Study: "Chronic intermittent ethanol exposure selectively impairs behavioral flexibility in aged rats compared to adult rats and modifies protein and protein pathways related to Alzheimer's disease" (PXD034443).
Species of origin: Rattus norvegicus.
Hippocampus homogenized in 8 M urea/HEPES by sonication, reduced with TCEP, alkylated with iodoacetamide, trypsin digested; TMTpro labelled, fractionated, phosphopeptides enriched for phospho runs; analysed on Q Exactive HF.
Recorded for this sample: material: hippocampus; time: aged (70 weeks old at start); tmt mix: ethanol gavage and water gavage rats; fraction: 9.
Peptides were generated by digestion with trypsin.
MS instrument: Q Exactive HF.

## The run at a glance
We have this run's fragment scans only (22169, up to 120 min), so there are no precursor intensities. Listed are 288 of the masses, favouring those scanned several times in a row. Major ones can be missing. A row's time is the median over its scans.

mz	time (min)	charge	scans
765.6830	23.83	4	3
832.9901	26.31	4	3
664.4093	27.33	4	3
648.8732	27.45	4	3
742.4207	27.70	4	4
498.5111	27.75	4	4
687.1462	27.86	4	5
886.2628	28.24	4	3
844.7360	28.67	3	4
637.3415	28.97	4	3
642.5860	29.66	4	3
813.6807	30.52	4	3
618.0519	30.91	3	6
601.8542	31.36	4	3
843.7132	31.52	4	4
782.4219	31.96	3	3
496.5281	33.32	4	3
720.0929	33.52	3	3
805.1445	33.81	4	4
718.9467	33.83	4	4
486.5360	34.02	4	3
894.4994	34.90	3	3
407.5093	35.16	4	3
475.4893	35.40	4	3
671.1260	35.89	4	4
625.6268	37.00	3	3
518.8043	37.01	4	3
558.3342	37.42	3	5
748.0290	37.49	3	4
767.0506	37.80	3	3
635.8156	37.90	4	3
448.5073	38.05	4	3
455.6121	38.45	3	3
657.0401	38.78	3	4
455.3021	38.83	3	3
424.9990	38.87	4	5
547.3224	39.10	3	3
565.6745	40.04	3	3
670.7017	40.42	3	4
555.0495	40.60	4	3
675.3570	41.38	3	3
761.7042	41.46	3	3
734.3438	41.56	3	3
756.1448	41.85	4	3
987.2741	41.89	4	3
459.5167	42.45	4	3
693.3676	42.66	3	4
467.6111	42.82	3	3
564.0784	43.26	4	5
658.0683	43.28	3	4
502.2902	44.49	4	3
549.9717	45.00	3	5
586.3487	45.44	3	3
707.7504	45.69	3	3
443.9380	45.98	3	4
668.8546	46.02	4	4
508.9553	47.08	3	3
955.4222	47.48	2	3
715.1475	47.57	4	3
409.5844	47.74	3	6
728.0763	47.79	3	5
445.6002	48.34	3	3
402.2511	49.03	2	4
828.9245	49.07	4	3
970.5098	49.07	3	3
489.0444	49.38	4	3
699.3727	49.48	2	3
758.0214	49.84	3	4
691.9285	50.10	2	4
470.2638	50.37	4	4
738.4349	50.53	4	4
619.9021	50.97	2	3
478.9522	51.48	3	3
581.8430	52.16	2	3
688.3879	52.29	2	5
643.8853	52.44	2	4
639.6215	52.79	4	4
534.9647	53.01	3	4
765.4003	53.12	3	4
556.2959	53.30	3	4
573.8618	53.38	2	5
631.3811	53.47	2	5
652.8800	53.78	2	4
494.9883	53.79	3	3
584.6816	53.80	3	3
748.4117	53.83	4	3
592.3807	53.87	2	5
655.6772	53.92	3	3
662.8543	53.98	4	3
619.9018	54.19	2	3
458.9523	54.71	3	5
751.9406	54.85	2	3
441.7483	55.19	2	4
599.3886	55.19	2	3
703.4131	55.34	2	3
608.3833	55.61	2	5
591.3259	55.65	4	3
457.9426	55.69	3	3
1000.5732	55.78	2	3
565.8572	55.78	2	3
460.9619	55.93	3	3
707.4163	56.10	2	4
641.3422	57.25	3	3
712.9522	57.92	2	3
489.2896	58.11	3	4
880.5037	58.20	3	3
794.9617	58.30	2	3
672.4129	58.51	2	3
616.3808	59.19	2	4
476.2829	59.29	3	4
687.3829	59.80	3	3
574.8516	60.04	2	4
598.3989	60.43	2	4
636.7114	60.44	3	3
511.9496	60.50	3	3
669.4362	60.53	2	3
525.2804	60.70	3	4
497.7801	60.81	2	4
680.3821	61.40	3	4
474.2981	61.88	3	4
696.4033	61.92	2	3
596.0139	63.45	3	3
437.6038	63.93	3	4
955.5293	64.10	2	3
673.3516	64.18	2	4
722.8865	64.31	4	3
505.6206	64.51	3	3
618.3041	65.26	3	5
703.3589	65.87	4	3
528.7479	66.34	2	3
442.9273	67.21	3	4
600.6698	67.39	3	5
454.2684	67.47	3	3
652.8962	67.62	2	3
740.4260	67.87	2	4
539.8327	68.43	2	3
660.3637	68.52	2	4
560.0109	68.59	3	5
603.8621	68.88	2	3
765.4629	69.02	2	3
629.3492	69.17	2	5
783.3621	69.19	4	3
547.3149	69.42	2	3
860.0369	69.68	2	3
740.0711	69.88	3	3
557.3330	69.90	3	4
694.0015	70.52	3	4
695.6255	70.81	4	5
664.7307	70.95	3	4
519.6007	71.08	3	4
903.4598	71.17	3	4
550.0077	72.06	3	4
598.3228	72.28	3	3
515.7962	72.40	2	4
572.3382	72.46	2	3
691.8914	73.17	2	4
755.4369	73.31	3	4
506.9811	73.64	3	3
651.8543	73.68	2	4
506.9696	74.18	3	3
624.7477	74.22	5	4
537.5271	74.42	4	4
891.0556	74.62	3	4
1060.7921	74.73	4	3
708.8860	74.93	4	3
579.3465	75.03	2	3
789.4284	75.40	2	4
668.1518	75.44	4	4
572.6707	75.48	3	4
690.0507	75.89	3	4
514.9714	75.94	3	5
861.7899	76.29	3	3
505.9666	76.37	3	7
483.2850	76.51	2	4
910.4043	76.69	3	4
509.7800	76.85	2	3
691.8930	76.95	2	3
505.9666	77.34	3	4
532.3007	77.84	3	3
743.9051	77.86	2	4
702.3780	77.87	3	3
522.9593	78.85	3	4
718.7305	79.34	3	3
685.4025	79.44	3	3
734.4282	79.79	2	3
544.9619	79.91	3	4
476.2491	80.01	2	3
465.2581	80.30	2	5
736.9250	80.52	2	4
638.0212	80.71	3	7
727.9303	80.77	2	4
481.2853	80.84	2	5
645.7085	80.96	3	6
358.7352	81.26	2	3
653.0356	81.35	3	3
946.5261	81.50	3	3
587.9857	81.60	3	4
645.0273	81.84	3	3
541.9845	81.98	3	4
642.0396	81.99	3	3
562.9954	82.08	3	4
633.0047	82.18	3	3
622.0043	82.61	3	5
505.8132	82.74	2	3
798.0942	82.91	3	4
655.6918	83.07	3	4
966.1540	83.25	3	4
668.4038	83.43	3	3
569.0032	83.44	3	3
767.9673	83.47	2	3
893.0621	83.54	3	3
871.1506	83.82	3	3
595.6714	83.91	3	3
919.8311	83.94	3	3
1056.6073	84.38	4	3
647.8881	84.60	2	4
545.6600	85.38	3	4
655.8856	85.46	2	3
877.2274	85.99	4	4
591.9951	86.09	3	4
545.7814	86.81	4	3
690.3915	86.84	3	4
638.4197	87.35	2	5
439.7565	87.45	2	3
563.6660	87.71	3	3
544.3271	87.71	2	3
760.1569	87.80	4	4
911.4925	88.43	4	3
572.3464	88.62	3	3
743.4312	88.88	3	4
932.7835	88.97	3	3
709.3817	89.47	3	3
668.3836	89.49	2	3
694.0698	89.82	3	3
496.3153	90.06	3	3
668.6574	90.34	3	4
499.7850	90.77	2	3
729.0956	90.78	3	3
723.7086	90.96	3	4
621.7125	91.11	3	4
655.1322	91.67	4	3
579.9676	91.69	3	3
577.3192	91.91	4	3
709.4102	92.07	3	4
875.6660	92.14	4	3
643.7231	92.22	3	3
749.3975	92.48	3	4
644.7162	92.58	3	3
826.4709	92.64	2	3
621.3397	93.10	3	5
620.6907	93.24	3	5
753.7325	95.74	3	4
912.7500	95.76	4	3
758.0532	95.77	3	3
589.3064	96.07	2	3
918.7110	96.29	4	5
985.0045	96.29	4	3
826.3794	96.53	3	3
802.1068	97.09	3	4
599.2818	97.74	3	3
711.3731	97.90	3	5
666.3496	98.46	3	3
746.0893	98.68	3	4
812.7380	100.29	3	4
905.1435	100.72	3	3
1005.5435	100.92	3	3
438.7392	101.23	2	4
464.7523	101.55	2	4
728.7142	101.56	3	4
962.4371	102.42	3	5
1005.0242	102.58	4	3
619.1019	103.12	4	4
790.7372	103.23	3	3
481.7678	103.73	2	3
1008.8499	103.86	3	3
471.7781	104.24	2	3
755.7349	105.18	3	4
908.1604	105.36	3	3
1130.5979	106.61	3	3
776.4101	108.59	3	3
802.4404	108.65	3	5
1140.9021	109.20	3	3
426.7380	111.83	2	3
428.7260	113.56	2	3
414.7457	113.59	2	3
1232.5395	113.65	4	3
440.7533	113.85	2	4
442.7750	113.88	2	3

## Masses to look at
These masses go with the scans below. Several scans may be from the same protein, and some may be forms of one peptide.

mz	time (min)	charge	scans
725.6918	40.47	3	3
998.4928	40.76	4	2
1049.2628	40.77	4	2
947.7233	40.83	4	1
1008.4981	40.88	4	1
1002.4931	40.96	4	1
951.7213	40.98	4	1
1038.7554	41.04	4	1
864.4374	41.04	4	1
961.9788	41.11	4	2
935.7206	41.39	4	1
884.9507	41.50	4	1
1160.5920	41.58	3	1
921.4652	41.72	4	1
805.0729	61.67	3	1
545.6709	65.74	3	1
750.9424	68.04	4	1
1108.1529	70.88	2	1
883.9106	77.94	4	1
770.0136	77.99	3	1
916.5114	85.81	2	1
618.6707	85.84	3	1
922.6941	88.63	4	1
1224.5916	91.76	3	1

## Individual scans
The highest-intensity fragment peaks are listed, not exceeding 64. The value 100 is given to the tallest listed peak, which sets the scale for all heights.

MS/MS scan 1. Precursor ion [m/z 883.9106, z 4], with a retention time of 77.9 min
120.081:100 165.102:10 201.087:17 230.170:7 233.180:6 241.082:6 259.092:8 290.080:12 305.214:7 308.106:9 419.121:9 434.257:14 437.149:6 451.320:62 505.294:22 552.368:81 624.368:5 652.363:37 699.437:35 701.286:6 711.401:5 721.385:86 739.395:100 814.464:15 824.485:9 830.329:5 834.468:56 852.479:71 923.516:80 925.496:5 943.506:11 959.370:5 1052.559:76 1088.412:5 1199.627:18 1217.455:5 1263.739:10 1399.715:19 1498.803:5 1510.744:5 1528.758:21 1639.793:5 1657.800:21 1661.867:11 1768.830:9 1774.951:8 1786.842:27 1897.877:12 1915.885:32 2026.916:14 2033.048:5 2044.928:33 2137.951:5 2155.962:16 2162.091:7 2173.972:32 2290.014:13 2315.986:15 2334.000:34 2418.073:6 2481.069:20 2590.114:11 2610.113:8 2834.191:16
Assignments: [(451.320, "y1"), (552.368, "y2"), (699.437, "y3"), (814.464, "y4"), (943.506, "y5"), (1399.715, "y9"), (1528.758, "y10"), (1657.800, "y11"), (1786.842, "y12"), (1915.885, "y13"), (2044.928, "y14"), (2173.972, "y15"), (2334.000, "y16"), (2481.069, "y17"), (2610.113, "y18"), (434.257, "b1"), (505.294, "b2"), (652.363, "b3"), (739.395, "b4"), (852.479, "b5"), (923.516, "b6"), (1052.559, "b7"), (1199.627, "b8"), (2290.014, "b16"), (2418.073, "b17"), (2590.114, "b19"), (2834.191, "b21"), (925.496, "y5-H2O"), (1510.744, "y10-H2O"), (1639.793, "y11-H2O"), (1768.830, "y12-H2O"), (1897.877, "y13-H2O"), (2026.916, "y14-H2O"), (2155.962, "y15-H2O"), (2315.986, "y16-H2O"), (721.385, "b4-H2O"), (834.468, "b5-H2O"), (624.368, "a3"), (711.401, "a4"), (824.485, "a5"), (201.087, "int(AE)"), (241.082, "int(EE-H2O)"), (259.092, "int(EE)"), (290.080, "int(C(cam)E)"), (308.106, "int(FC(cam))"), (419.121, "int(C(cam)EE)"), (437.149, "int(EFC(cam))"), (120.081, "F immonium"), (305.214, "whole tag")]
Hits:
* (tmtpro)-EAFSLAEFC(cam)EEEEEERQGDEDFTK(tmtpro) | 0.99
Source protein: Family with sequence similarity 114, member A2 (Fam114a2, A0ABK0LAK6)

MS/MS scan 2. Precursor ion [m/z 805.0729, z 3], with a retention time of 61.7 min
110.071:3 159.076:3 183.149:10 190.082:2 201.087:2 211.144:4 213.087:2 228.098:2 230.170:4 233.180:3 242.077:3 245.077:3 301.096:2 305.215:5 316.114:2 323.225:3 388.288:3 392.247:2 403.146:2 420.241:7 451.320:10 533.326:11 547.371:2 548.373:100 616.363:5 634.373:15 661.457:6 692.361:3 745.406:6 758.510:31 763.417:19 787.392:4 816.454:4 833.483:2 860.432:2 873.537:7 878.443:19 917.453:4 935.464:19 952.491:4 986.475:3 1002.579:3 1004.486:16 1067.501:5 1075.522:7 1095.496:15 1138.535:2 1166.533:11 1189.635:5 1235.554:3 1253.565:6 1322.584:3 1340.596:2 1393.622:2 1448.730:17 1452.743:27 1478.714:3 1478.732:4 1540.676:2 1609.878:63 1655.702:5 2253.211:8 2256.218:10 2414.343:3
Assignments: [(451.320, "y1"), (548.373, "y2"), (661.457, "y3"), (758.510, "y4"), (873.537, "y5"), (1002.579, "y6"), (420.241, "b1"), (533.326, "b2"), (634.373, "b3"), (763.417, "b4"), (878.443, "b5"), (935.464, "b6"), (1095.496, "b7"), (1166.533, "b8"), (1253.565, "b9"), (1340.596, "b10"), (1540.676, "b12"), (1655.702, "b13"), (616.363, "b3-H2O"), (745.406, "b4-H2O"), (860.432, "b5-H2O"), (917.453, "b6-H2O"), (1235.554, "b9-H2O"), (1322.584, "b10-H2O"), (1393.622, "b11-H2O"), (392.247, "a1"), (1067.501, "a7"), (1138.535, "a8"), (159.076, "int(AS)"), (183.149, "int(PL-CO)"), (201.087, "int(AE)"), (211.144, "int(PL)"), (213.087, "int(DP)"), (245.077, "int(EN(deam))"), (316.114, "int(AED)"), (403.146, "int(TEN(deam)G)"), (305.215, "whole tag")]
Hits:
* (tmtpro)-DITEN(deam)GC(cam)ASSAEDPLPK(tmtpro) | 0.99
Source protein: DENN domain containing 1A (Dennd1a, A0ABK0LPF5)

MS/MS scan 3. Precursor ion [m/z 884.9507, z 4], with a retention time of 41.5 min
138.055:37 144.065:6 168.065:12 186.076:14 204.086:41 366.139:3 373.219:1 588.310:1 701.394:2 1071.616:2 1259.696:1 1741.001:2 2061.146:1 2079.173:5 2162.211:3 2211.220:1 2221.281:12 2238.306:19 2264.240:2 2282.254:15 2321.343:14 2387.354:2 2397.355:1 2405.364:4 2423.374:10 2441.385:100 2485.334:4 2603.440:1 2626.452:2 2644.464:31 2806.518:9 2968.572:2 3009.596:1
Assignments: [(373.219, "y3"), (588.310, "y5"), (701.394, "y6"), (1071.616, "y10"), (1259.696, "y12"), (138.055, "HexNAc fragment"), (144.065, "HexNAc fragment"), (168.065, "HexNAc-2H2O"), (186.076, "HexNAc-H2O"), (204.086, "HexNAc"), (366.139, "HexHexNAc"), (2238.306, "Y0"), (2441.385, "Y1"), (2644.464, "Y2"), (2806.518, "Y3"), (2968.572, "Y4")]
Hits:
* (tmtpro)-GK(tmtpro)AN(HexNAc4Hex3)STGTLVITNPTR | 0.90
Source protein: Contactin-1 (Cntn1, Q63198)

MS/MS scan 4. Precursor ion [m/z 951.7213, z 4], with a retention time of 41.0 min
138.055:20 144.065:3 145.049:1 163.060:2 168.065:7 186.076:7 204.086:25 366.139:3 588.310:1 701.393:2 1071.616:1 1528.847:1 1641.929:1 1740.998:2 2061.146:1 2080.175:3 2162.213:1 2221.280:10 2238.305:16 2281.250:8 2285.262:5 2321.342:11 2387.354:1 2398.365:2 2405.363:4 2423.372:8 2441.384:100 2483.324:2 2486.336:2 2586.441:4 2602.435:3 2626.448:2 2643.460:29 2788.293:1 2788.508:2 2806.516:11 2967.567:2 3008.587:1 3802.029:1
Assignments: [(588.310, "y5"), (701.393, "y6"), (1071.616, "y10"), (138.055, "HexNAc fragment"), (144.065, "HexNAc fragment"), (168.065, "HexNAc-2H2O"), (186.076, "HexNAc-H2O"), (204.086, "HexNAc"), (366.139, "HexHexNAc"), (2238.305, "Y0"), (2441.384, "Y1"), (2806.516, "Y3")]
Hits:
* (tmtpro)-GK(tmtpro)ANSTGTLVITNPTR plus an N-glycan near 1566 Da; its composition is open | 0.90
Source protein: Contactin-1 (Cntn1, Q63198)

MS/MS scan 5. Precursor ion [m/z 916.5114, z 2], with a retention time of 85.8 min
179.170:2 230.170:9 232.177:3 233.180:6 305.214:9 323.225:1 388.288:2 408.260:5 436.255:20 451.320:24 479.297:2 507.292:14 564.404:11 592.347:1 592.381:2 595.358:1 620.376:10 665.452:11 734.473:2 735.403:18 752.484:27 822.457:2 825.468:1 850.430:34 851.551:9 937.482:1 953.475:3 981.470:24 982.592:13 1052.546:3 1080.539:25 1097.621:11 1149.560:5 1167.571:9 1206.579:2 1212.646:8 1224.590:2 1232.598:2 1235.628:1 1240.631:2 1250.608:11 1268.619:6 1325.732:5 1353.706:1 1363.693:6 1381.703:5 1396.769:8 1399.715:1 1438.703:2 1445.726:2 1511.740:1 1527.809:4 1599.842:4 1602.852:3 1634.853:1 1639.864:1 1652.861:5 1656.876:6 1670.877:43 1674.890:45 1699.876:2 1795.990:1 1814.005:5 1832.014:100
Assignments: [(451.320, "y1"), (564.404, "y2"), (665.452, "y3"), (752.484, "y4"), (851.551, "y5"), (982.592, "y6"), (1097.621, "y7"), (1212.646, "y8"), (1325.732, "y9"), (1396.769, "y10"), (436.255, "b1"), (507.292, "b2"), (620.376, "b3"), (735.403, "b4"), (850.430, "b5"), (981.470, "b6"), (1080.539, "b7"), (1167.571, "b8"), (1268.619, "b9"), (1381.703, "b10"), (734.473, "y4-H2O"), (1149.560, "b8-H2O"), (1250.608, "b9-H2O"), (1363.693, "b10-H2O"), (408.260, "a1"), (479.297, "a2"), (592.381, "a3"), (953.475, "a6"), (1052.546, "a7"), (1240.631, "a9"), (1353.706, "a10"), (1832.014, "prec"), (305.214, "whole tag")]
Hits:
* (tmtpro)-MALDDMVSTLK(tmtpro) | 0.99
Source protein: T-complex protein 1 subunit gamma (Cct3, Q6P502)

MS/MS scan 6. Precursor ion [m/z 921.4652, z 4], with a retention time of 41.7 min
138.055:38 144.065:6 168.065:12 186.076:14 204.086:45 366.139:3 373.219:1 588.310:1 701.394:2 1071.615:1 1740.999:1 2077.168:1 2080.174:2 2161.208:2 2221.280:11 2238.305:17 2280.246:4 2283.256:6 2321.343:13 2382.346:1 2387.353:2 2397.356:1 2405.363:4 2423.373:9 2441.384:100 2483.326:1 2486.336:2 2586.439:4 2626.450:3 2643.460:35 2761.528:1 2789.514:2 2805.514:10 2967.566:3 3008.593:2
Assignments: [(373.219, "y3"), (588.310, "y5"), (701.394, "y6"), (1071.615, "y10"), (138.055, "HexNAc fragment"), (144.065, "HexNAc fragment"), (168.065, "HexNAc-2H2O"), (186.076, "HexNAc-H2O"), (204.086, "HexNAc"), (366.139, "HexHexNAc"), (2238.305, "Y0"), (2441.384, "Y1")]
Hits:
* (tmtpro)-GK(tmtpro)ANSTGTLVITNPTR, glycosylated (about 1445 Da of glycan, composition uncertain) | 0.90
Source protein: Contactin-1 (Cntn1, Q63198)

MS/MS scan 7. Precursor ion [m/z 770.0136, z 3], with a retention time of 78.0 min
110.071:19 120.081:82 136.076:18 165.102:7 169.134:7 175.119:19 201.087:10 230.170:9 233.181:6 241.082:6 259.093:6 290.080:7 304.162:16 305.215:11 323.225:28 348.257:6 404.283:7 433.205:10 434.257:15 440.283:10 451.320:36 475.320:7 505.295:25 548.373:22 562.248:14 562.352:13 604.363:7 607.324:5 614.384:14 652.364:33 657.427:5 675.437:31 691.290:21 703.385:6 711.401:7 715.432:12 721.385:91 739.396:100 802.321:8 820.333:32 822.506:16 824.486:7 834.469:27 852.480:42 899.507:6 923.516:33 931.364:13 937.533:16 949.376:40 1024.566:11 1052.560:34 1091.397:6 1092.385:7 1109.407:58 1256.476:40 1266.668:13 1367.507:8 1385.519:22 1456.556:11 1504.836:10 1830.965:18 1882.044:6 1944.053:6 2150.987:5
Relative to scan 1, this peptide measures about 1224.59 Da lighter. Recurring here: scan 1's b1, b2, b3, b4, b5, b6 and b7. Moved by the same mass: that scan's y9 to 175.119 (y1 here), y10 to 304.162 (y2 here), y11 to 433.205 (y3 here), y12 to 562.248 (y4 here), y13 to 691.290 (y5 here).
Assignments: [(175.119, "y1"), (304.162, "y2"), (433.205, "y3"), (562.248, "y4"), (691.290, "y5"), (820.333, "y6"), (949.376, "y7"), (1109.407, "y8"), (1256.476, "y9"), (1385.519, "y10"), (1456.556, "y11"), (434.257, "b1"), (505.295, "b2"), (652.364, "b3"), (739.396, "b4"), (852.480, "b5"), (923.516, "b6"), (1052.560, "b7"), (802.321, "y6-H2O"), (931.364, "y7-H2O"), (1091.397, "y8-H2O"), (1092.385, "y8-NH3"), (1367.507, "y10-H2O"), (721.385, "b4-H2O"), (834.469, "b5-H2O"), (711.401, "a4"), (824.486, "a5"), (1024.566, "a7"), (201.087, "int(AE)"), (241.082, "int(EE-H2O)"), (259.093, "int(EE)"), (290.080, "int(C(cam)E)"), (120.081, "F immonium"), (305.215, "whole tag")]
Hits:
* (tmtpro)-EAFSLAEFC(cam)EEEEEER | 0.99
Source protein: Family with sequence similarity 114, member A2 (Fam114a2, A0ABK0LAK6)

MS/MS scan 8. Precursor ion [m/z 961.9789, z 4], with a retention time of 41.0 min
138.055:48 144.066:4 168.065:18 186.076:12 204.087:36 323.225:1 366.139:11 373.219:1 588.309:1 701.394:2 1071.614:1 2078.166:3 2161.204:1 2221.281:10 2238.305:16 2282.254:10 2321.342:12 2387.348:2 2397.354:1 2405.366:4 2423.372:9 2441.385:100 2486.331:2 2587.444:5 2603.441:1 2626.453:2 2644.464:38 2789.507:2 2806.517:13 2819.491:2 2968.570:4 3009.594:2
Assignments: [(373.219, "y3"), (588.309, "y5"), (701.394, "y6"), (1071.614, "y10"), (138.055, "HexNAc fragment"), (144.066, "HexNAc fragment"), (168.065, "HexNAc-2H2O"), (186.076, "HexNAc-H2O"), (204.087, "HexNAc"), (366.139, "HexHexNAc"), (2238.305, "Y0"), (2441.385, "Y1"), (2587.444, "Y1+Fuc"), (2644.464, "Y2"), (2806.517, "Y3"), (2968.570, "Y4")]
Hits:
* (tmtpro)-GK(tmtpro)AN(HexNAc4Hex4Fuc1)STGTLVITNPTR | 0.90
Source protein: Contactin-1 (Cntn1, Q63198)

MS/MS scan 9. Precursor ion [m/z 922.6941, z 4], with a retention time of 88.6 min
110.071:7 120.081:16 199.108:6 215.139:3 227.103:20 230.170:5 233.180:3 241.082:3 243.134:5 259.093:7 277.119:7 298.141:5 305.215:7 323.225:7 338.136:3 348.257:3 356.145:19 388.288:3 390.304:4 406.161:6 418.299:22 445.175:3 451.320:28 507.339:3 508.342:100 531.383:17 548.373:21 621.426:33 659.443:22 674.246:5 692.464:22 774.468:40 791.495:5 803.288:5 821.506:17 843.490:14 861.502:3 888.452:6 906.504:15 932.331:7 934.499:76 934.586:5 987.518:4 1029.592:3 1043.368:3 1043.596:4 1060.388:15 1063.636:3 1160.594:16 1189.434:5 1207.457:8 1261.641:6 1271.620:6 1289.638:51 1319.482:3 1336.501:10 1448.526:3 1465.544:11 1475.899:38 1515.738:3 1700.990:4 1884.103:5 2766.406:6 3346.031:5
Assignments: [(451.320, "y1"), (508.342, "y2"), (621.426, "y3"), (692.464, "y4"), (821.506, "y5"), (934.586, "y6"), (1063.636, "y7"), (418.299, "b1"), (531.383, "b2"), (659.443, "b3"), (774.468, "b4"), (934.499, "b5"), (1160.594, "b7"), (1289.638, "b8"), (1515.738, "b10"), (1271.620, "b8-H2O"), (390.304, "a1"), (906.504, "a5"), (1261.641, "a8"), (199.108, "int(PE-CO)"), (215.139, "int(EI-CO)"), (227.103, "int(PE)"), (241.082, "int(EE-H2O)"), (243.134, "int(EI)"), (259.093, "int(EE)"), (277.119, "int(FE)"), (298.141, "int(PEA)"), (338.136, "int(PEE-H2O)"), (356.145, "int(PEE)"), (406.161, "int(FEE)"), (445.175, "int(PEAM(ox))"), (674.246, "int(PEAM(ox)ND)"), (120.081, "F immonium"), (305.215, "whole tag")]
Hits:
* (tmtpro)-ILQDC(cam)PEEPEAM(ox)NDEEQFEEIEAIGK(tmtpro) | 0.99
Source protein: SEC14 domain and spectrin repeat-containing protein 1 (Sestd1, B5DFL9)

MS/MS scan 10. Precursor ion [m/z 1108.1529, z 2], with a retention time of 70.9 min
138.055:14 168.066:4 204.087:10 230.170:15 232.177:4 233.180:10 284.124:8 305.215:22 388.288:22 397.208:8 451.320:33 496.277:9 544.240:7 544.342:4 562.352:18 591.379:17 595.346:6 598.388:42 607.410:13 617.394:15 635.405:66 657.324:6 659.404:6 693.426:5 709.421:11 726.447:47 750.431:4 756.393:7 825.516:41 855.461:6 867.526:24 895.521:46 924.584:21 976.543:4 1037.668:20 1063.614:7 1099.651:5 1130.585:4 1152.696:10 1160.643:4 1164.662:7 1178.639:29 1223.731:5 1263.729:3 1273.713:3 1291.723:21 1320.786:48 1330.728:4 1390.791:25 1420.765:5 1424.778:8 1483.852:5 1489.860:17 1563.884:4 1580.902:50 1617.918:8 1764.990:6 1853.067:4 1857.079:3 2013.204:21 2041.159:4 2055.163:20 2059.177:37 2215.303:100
Assignments: [(451.320, "y1"), (598.388, "y2"), (726.447, "y3"), (825.516, "y4"), (924.584, "y5"), (1037.668, "y6"), (1152.696, "y7"), (1223.731, "y8"), (1320.786, "y9"), (1483.852, "y10"), (1580.902, "y11"), (2013.204, "y12"), (635.405, "b3"), (895.521, "b5"), (1063.614, "b7"), (1178.639, "b8"), (1291.723, "b9"), (1390.791, "b10"), (1489.860, "b11"), (1617.918, "b12"), (1764.990, "b13"), (709.421, "y3-NH3"), (1563.884, "y11-NH3"), (617.394, "b3-H2O"), (1273.713, "b9-H2O"), (607.410, "a3"), (867.526, "a5"), (1263.729, "a9"), (2215.303, "prec"), (284.124, "int(PAD)"), (397.208, "int(PADI)"), (496.277, "int(PADIV)"), (544.240, "int(PYPAD)"), (595.346, "int(PADIVV)"), (657.324, "int(PYPADI)"), (693.426, "int(K(tmtpro)PY)"), (305.215, "whole tag")]
Hits:
* TTK(tmtpro)PYPADIVVQFK(tmtpro) | 0.99
Source protein: Contactin-1 (Cntn1, Q63198)

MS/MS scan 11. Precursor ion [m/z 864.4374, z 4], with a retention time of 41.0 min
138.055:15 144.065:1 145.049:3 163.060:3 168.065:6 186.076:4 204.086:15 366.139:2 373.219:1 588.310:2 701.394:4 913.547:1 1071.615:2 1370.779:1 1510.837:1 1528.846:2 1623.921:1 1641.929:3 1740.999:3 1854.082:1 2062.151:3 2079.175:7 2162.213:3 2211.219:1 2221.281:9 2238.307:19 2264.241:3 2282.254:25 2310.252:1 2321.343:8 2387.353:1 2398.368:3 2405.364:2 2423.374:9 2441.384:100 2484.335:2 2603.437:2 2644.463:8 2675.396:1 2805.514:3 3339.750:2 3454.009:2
Assignments: [(373.219, "y3"), (588.310, "y5"), (701.394, "y6"), (913.547, "y8"), (1071.615, "y10"), (138.055, "HexNAc fragment"), (144.065, "HexNAc fragment"), (168.065, "HexNAc-2H2O"), (186.076, "HexNAc-H2O"), (204.086, "HexNAc"), (366.139, "HexHexNAc"), (2238.307, "Y0"), (2441.384, "Y1"), (2644.463, "Y2")]
Hits:
* (tmtpro)-GK(tmtpro)AN(HexNAc2Hex5)STGTLVITNPTR | 0.90
Source protein: Contactin-1 (Cntn1, Q63198)

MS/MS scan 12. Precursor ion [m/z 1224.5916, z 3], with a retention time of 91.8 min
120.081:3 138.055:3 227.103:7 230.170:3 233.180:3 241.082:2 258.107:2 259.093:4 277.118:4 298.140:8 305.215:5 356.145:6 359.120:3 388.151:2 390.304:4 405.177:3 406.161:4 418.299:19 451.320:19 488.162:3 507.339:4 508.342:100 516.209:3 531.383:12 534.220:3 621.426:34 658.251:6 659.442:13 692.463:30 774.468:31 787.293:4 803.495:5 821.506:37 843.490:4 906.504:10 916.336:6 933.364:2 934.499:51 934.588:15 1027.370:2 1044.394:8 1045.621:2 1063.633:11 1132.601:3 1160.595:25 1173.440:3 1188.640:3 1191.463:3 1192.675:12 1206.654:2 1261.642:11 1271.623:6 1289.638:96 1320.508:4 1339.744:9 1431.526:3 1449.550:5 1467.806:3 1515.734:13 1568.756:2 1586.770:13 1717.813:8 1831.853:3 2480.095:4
Compared with scan 9, this peptide measures about 15.99 Da lighter. Shared peaks include that scan's b10, y1, y2, y3, y4, y5, y6 and y7.
Assignments: [(451.320, "y1"), (508.342, "y2"), (621.426, "y3"), (692.463, "y4"), (821.506, "y5"), (934.588, "y6"), (1063.633, "y7"), (1192.675, "y8"), (1339.744, "y9"), (1467.806, "y10"), (418.299, "b1"), (531.383, "b2"), (659.442, "b3"), (774.468, "b4"), (934.499, "b5"), (1160.595, "b7"), (1289.638, "b8"), (1515.734, "b10"), (1586.770, "b11"), (1717.813, "b12"), (1831.853, "b13"), (2480.095, "b18"), (803.495, "y5-H2O"), (1045.621, "y7-H2O"), (1271.623, "b8-H2O"), (1568.756, "b11-H2O"), (390.304, "a1"), (906.504, "a5"), (1132.601, "a7"), (1261.642, "a8"), (227.103, "int(PE)"), (241.082, "int(EE-H2O)"), (258.107, "int(EQ)"), (259.093, "int(EE)"), (277.118, "int(FE)"), (298.140, "int(PEA)"), (356.145, "int(PEE)"), (359.120, "int(NDE)"), (388.151, "int(FEE-H2O)"), (405.177, "int(EQF)"), (406.161, "int(FEE)"), (488.162, "int(NDEE)"), (534.220, "int(EEQF)"), (658.251, "int(PEAMND)"), (120.081, "F immonium"), (305.215, "whole tag")]
Hits:
* (tmtpro)-ILQDC(cam)PEEPEAMNDEEQFEEIEAIGK(tmtpro) | 0.99
Source protein: SEC14 domain and spectrin repeat-containing protein 1 (Sestd1, B5DFL9)

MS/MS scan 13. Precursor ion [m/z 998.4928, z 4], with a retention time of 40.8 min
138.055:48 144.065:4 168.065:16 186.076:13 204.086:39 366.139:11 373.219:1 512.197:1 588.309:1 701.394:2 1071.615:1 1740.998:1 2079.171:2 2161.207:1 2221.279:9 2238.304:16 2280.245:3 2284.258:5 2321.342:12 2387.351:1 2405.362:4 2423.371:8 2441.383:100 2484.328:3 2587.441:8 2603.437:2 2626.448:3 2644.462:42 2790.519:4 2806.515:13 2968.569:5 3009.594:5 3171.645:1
Assignments: [(373.219, "y3"), (588.309, "y5"), (701.394, "y6"), (1071.615, "y10"), (138.055, "HexNAc fragment"), (144.065, "HexNAc fragment"), (168.065, "HexNAc-2H2O"), (186.076, "HexNAc-H2O"), (204.086, "HexNAc"), (366.139, "HexHexNAc"), (512.197, "HexHexNAcFuc"), (2238.304, "Y0"), (2441.383, "Y1"), (2587.441, "Y1+Fuc"), (2644.462, "Y2"), (2790.519, "Y2+Fuc"), (2806.515, "Y3"), (2968.569, "Y4")]
Hits:
* (tmtpro)-GK(tmtpro)ANSTGTLVITNPTR, glycosylated (about 1753 Da of glycan, composition uncertain) | 0.90
Source protein: Contactin-1 (Cntn1, Q63198)

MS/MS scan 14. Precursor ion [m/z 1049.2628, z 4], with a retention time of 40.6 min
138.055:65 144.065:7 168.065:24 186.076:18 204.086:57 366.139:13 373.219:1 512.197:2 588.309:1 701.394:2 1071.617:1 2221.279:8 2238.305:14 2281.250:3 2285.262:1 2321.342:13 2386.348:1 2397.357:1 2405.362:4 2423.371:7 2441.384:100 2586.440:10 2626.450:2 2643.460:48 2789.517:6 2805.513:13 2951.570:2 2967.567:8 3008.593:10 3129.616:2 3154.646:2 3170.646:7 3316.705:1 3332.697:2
Assignments: [(373.219, "y3"), (588.309, "y5"), (701.394, "y6"), (1071.617, "y10"), (138.055, "HexNAc fragment"), (144.065, "HexNAc fragment"), (168.065, "HexNAc-2H2O"), (186.076, "HexNAc-H2O"), (204.086, "HexNAc"), (366.139, "HexHexNAc"), (512.197, "HexHexNAcFuc"), (2238.305, "Y0"), (2441.384, "Y1")]
Hits:
* (tmtpro)-GK(tmtpro)ANSTGTLVITNPTR with an N-glycan of about 1956 Da, composition not settled | 0.90
Source protein: Contactin-1 (Cntn1, Q63198)

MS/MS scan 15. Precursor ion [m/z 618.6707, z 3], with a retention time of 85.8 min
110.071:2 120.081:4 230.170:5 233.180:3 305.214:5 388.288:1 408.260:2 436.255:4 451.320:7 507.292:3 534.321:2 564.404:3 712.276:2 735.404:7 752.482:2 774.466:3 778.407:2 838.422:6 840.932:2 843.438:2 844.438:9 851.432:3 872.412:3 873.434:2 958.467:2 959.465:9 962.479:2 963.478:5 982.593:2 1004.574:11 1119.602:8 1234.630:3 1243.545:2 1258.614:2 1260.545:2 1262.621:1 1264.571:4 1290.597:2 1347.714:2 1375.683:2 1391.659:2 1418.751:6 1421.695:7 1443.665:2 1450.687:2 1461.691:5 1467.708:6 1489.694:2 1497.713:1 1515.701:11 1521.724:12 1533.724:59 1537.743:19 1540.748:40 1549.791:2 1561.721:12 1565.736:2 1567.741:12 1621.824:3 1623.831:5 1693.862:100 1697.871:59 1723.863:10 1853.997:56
Assignments: [(451.320, "y1"), (564.404, "y2"), (752.482, "y4"), (982.593, "y6"), (1119.602, "y7"), (1234.630, "y8"), (1347.714, "y9"), (1418.751, "y10"), (436.255, "b1"), (507.292, "b2"), (735.404, "b4"), (872.412, "b5"), (1290.597, "b9"), (408.260, "a1"), (1853.997, "prec"), (305.214, "whole tag")]
Hits:
* (tmtpro)-MALDDMVSTLK(tmtpro), carrying a sodium ion in place of a proton (+21.982 Da) at an undetermined site | 0.40
Source protein: T-complex protein 1 subunit gamma (Cct3, Q6P502), if the peptide is right

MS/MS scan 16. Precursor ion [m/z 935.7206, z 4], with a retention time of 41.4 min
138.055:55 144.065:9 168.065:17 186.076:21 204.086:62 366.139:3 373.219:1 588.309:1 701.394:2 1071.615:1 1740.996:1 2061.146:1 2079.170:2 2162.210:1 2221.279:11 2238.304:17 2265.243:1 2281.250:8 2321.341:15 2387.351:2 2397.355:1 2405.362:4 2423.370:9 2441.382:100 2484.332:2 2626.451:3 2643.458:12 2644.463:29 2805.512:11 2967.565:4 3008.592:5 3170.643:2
Assignments: [(373.219, "y3"), (588.309, "y5"), (701.394, "y6"), (1071.615, "y10"), (138.055, "HexNAc fragment"), (144.065, "HexNAc fragment"), (168.065, "HexNAc-2H2O"), (186.076, "HexNAc-H2O"), (204.086, "HexNAc"), (366.139, "HexHexNAc"), (2238.304, "Y0"), (2441.382, "Y1"), (2644.463, "Y2")]
Hits:
* (tmtpro)-GK(tmtpro)AN(HexNAc5Hex3)STGTLVITNPTR | 0.90
Source protein: Contactin-1 (Cntn1, Q63198)

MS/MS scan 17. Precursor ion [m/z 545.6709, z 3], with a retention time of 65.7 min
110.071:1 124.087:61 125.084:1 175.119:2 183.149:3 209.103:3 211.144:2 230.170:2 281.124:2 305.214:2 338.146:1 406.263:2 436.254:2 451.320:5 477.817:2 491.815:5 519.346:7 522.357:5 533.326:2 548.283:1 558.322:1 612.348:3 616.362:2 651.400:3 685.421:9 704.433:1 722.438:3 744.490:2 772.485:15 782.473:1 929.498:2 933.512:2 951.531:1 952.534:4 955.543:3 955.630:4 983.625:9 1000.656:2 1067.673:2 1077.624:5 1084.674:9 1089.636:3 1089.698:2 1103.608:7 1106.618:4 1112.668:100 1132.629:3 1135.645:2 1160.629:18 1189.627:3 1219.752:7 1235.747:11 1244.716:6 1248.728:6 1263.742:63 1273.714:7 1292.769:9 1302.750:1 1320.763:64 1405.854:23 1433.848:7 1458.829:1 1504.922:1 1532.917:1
Assignments: [(451.320, "y1"), (522.357, "y2"), (651.400, "y3"), (722.438, "y4"), (406.263, "b1"), (519.346, "b2"), (704.433, "y4-H2O"), (685.421, "b4-H2O"), (782.473, "b5-H2O"), (305.214, "whole tag")]
Hits:
* (tmtpro)-TIPSPLAEAK(tmtpro) | 0.90
Source protein: DENN domain containing 1A (Dennd1a, A0ABK0LPF5)

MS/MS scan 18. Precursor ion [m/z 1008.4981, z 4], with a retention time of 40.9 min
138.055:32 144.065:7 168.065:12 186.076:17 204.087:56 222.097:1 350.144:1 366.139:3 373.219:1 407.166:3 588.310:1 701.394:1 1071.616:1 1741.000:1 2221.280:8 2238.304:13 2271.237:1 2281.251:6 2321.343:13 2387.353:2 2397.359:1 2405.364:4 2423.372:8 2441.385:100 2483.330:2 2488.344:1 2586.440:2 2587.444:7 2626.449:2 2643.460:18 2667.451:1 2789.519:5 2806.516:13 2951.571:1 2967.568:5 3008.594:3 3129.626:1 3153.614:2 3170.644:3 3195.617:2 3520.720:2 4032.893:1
Assignments: [(373.219, "y3"), (588.310, "y5"), (701.394, "y6"), (1071.616, "y10"), (138.055, "HexNAc fragment"), (144.065, "HexNAc fragment"), (168.065, "HexNAc-2H2O"), (186.076, "HexNAc-H2O"), (204.087, "HexNAc"), (366.139, "HexHexNAc"), (2238.304, "Y0"), (2441.385, "Y1"), (2806.516, "Y3")]
Hits:
* (tmtpro)-GK(tmtpro)ANSTGTLVITNPTR, glycosylated (about 1793 Da of glycan, composition uncertain) | 0.90
Source protein: Contactin-1 (Cntn1, Q63198)

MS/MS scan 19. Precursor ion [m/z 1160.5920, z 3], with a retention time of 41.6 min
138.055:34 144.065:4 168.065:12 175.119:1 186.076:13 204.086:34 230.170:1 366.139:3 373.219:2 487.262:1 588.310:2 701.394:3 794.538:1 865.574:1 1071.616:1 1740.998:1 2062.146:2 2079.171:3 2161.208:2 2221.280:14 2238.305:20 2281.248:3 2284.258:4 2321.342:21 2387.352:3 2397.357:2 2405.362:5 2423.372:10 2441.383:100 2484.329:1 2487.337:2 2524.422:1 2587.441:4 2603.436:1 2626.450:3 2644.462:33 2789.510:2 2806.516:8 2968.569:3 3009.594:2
Assignments: [(175.119, "y1"), (373.219, "y3"), (487.262, "y4"), (588.310, "y5"), (701.394, "y6"), (1071.616, "y10"), (794.538, "b2"), (865.574, "b3"), (138.055, "HexNAc fragment"), (144.065, "HexNAc fragment"), (168.065, "HexNAc-2H2O"), (186.076, "HexNAc-H2O"), (204.086, "HexNAc"), (366.139, "HexHexNAc"), (2238.305, "Y0"), (2441.383, "Y1"), (2587.441, "Y1+Fuc"), (2644.462, "Y2"), (2806.516, "Y3"), (2968.569, "Y4")]
Hits:
* (tmtpro)-GK(tmtpro)AN(HexNAc3Hex3Fuc1)STGTLVITNPTR | 0.90
Source protein: Contactin-1 (Cntn1, Q63198)

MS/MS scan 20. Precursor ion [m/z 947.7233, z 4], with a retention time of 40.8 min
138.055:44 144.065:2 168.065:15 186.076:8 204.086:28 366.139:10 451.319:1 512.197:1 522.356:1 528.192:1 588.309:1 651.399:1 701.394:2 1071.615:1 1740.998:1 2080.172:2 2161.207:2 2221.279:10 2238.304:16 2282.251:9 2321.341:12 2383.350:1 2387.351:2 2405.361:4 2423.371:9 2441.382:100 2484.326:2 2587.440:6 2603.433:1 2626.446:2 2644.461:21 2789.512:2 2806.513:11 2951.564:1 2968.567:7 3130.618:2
Assignments: [(588.309, "y5"), (701.394, "y6"), (1071.615, "y10"), (138.055, "HexNAc fragment"), (144.065, "HexNAc fragment"), (168.065, "HexNAc-2H2O"), (186.076, "HexNAc-H2O"), (204.086, "HexNAc"), (366.139, "HexHexNAc"), (512.197, "HexHexNAcFuc"), (528.192, "Hex2HexNAc"), (2238.304, "Y0"), (2441.382, "Y1"), (2587.440, "Y1+Fuc"), (2644.461, "Y2"), (2806.513, "Y3"), (2968.567, "Y4"), (3130.618, "Y5")]
Hits:
* (tmtpro)-GK(tmtpro)ANSTGTLVITNPTR with an N-glycan of about 1550 Da, composition not settled | 0.90
Source protein: Contactin-1 (Cntn1, Q63198)

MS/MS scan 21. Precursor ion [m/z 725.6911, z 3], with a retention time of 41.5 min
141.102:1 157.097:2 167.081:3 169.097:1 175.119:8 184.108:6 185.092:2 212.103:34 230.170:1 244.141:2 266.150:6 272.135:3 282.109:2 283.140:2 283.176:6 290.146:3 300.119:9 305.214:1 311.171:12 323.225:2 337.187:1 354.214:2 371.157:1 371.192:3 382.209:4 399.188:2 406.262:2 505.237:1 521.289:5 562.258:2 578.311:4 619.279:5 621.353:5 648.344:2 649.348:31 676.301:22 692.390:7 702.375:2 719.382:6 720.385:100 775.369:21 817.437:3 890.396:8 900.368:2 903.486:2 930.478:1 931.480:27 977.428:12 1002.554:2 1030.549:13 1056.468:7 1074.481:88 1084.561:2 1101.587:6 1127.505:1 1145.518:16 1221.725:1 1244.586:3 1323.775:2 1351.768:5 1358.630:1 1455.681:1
Assignments: [(175.119, "y1"), (290.146, "y2"), (505.237, "y5"), (562.258, "y6"), (619.279, "y7"), (676.301, "y8"), (775.369, "y9"), (890.396, "y10"), (977.428, "y11"), (1074.481, "y12"), (1145.518, "y13"), (1244.586, "y14"), (1358.630, "y15"), (1455.681, "y16"), (406.262, "b1"), (521.289, "b2"), (578.311, "b3"), (649.348, "b4"), (720.385, "b5"), (817.437, "b6"), (931.480, "b7"), (1030.549, "b8"), (1101.587, "b9"), (272.135, "y2-H2O"), (1056.468, "y12-H2O"), (1127.505, "y13-H2O"), (702.375, "b5-H2O"), (1084.561, "b9-NH3"), (621.353, "a4"), (692.390, "a5"), (903.486, "a7"), (1002.554, "a8"), (141.102, "int(AP-CO)"), (157.097, "int(VG)"), (167.081, "int(PS-H2O)"), (169.097, "int(AP)"), (184.108, "int(PN-CO)"), (185.092, "int(PS)"), (212.103, "int(PN)"), (282.109, "int(PSD-H2O)"), (283.140, "int(APN)"), (300.119, "int(PSD)"), (311.171, "int(PNV)"), (371.157, "int(APSD)"), (382.209, "int(APNV)"), (399.188, "int(PSDV)"), (305.214, "whole tag")]
Hits:
* (tmtpro)-TDGAAPNVAPSDVGGGGGTN(deam)R | 0.95
Source protein: Contactin-1 (Cntn1, Q63198)

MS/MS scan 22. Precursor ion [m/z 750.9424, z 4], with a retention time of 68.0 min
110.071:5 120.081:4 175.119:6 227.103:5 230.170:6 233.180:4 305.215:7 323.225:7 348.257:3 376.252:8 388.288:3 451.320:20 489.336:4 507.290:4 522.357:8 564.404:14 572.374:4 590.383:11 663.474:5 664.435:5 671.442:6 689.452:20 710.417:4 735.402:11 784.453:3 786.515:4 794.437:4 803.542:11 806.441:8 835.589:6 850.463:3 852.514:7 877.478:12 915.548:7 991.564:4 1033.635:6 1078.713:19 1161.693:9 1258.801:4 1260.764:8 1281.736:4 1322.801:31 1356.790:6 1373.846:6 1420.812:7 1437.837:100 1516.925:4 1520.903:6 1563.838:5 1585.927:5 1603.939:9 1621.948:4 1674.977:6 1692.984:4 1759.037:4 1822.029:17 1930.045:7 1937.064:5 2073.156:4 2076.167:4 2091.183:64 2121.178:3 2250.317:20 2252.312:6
Assignments: [(451.320, "y1"), (564.404, "y2"), (663.474, "y3"), (1078.713, "b4"), (1322.801, "b6"), (1520.903, "b8"), (1621.948, "b9"), (1692.984, "b10"), (1822.029, "b11"), (1258.801, "b6-CH4SO"), (1603.939, "b9-H2O"), (1674.977, "b10-H2O"), (305.215, "whole tag")]
Hits:
* (tmtpro)-K(tmtpro)VLEPM(ox)PTTAEISTSGAVLK(tmtpro) | 0.99
Source protein: Contactin-1 (Cntn1, Q63198)

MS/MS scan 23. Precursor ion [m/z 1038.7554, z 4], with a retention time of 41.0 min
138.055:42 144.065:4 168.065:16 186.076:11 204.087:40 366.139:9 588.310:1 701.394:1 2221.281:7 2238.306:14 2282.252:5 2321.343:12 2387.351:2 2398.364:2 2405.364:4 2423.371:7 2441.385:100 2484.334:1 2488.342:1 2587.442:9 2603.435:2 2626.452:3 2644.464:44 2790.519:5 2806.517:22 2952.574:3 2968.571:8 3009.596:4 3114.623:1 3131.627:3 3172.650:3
Assignments: none made
Hits: unknown

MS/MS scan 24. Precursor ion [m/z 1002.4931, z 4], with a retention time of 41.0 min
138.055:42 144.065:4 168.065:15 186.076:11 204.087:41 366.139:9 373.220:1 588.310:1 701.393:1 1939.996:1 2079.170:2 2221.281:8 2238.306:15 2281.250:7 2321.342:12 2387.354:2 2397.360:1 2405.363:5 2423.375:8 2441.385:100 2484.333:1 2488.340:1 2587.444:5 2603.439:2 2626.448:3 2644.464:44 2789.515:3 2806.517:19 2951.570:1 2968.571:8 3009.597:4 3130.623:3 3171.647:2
Assignments: [(373.220, "y3"), (588.310, "y5"), (701.393, "y6"), (138.055, "HexNAc fragment"), (144.065, "HexNAc fragment"), (168.065, "HexNAc-2H2O"), (186.076, "HexNAc-H2O"), (204.087, "HexNAc"), (366.139, "HexHexNAc"), (2238.306, "Y0"), (2441.385, "Y1"), (2587.444, "Y1+Fuc"), (2644.464, "Y2"), (2806.517, "Y3"), (2968.571, "Y4"), (3130.623, "Y5")]
Hits:
* (tmtpro)-GK(tmtpro)AN(HexNAc4Hex5Fuc1)STGTLVITNPTR | 0.90
Source protein: Contactin-1 (Cntn1, Q63198)

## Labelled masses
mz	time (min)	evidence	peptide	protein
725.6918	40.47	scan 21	(tmtpro)-TDGAAPNVAPSDVGGGGGTN(deam)R	Cntn1
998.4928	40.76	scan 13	(tmtpro)-GK(tmtpro)ANSTGTLVITNPTR plus an N-glycan near 1753 Da; its composition is open	Cntn1
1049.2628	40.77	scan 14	(tmtpro)-GK(tmtpro)ANSTGTLVITNPTR, glycosylated (about 1956 Da of glycan, composition uncertain)	Cntn1
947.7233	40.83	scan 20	(tmtpro)-GK(tmtpro)ANSTGTLVITNPTR carrying about 1550 Da of N-glycan of unsettled composition	Cntn1
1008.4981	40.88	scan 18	(tmtpro)-GK(tmtpro)ANSTGTLVITNPTR carrying about 1793 Da of N-glycan of unsettled composition	Cntn1
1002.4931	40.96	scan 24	(tmtpro)-GK(tmtpro)AN(HexNAc4Hex5Fuc1)STGTLVITNPTR	Cntn1
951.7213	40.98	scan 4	(tmtpro)-GK(tmtpro)ANSTGTLVITNPTR, glycosylated (about 1566 Da of glycan, composition uncertain)	Cntn1
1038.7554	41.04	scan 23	no label	-
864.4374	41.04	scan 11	(tmtpro)-GK(tmtpro)AN(HexNAc2Hex5)STGTLVITNPTR	Cntn1
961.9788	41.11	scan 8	(tmtpro)-GK(tmtpro)AN(HexNAc4Hex4Fuc1)STGTLVITNPTR	Cntn1
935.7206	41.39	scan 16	(tmtpro)-GK(tmtpro)AN(HexNAc5Hex3)STGTLVITNPTR	Cntn1
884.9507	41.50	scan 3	(tmtpro)-GK(tmtpro)AN(HexNAc4Hex3)STGTLVITNPTR	Cntn1
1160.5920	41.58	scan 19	(tmtpro)-GK(tmtpro)AN(HexNAc3Hex3Fuc1)STGTLVITNPTR	Cntn1
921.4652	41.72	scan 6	(tmtpro)-GK(tmtpro)ANSTGTLVITNPTR with an N-glycan of about 1445 Da, composition not settled	Cntn1
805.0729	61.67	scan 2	(tmtpro)-DITEN(deam)GC(cam)ASSAEDPLPK(tmtpro)	Dennd1a
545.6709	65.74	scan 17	(tmtpro)-TIPSPLAEAK(tmtpro)	Dennd1a
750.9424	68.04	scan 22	(tmtpro)-K(tmtpro)VLEPM(ox)PTTAEISTSGAVLK(tmtpro)	Cntn1
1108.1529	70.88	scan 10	TTK(tmtpro)PYPADIVVQFK(tmtpro)	Cntn1
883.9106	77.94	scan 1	(tmtpro)-EAFSLAEFC(cam)EEEEEERQGDEDFTK(tmtpro)	Fam114a2
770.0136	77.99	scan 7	(tmtpro)-EAFSLAEFC(cam)EEEEEER	Fam114a2
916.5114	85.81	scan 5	(tmtpro)-MALDDMVSTLK(tmtpro)	Cct3
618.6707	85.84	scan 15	(tmtpro)-MALDDMVSTLK(tmtpro) with a sodium ion in place of a proton (+21.982 Da) (unlocalised) (only a guess)	Cct3, if the peptide is right
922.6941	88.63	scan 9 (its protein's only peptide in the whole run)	(tmtpro)-ILQDC(cam)PEEPEAM(ox)NDEEQFEEIEAIGK(tmtpro)	Sestd1 (rests on one peptide)
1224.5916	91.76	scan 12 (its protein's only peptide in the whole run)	(tmtpro)-ILQDC(cam)PEEPEAMNDEEQFEEIEAIGK(tmtpro)	Sestd1 (rests on one peptide)

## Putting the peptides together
- Scans 1 and 7: 2 peptides of Family with sequence similarity 114, member A2 (Fam114a2, A0ABK0LAK6). These scans cover residues 286-309 of its 499 residues.
- Scans 2 and 17: 2 peptides of DENN domain containing 1A (Dennd1a, A0ABK0LPF5). These scans cover residues 505-531 of its 1117 residues.
- Scans 3, 4, 6, 8, 10, 11, 13, 14, 16, 18, 19, 20, 21, 22 and 24: 4 peptides of Contactin-1 (Cntn1, Q63198). These scans cover residues 236-249, 277-296, 491-506 and 703-723 of its 1021 residues.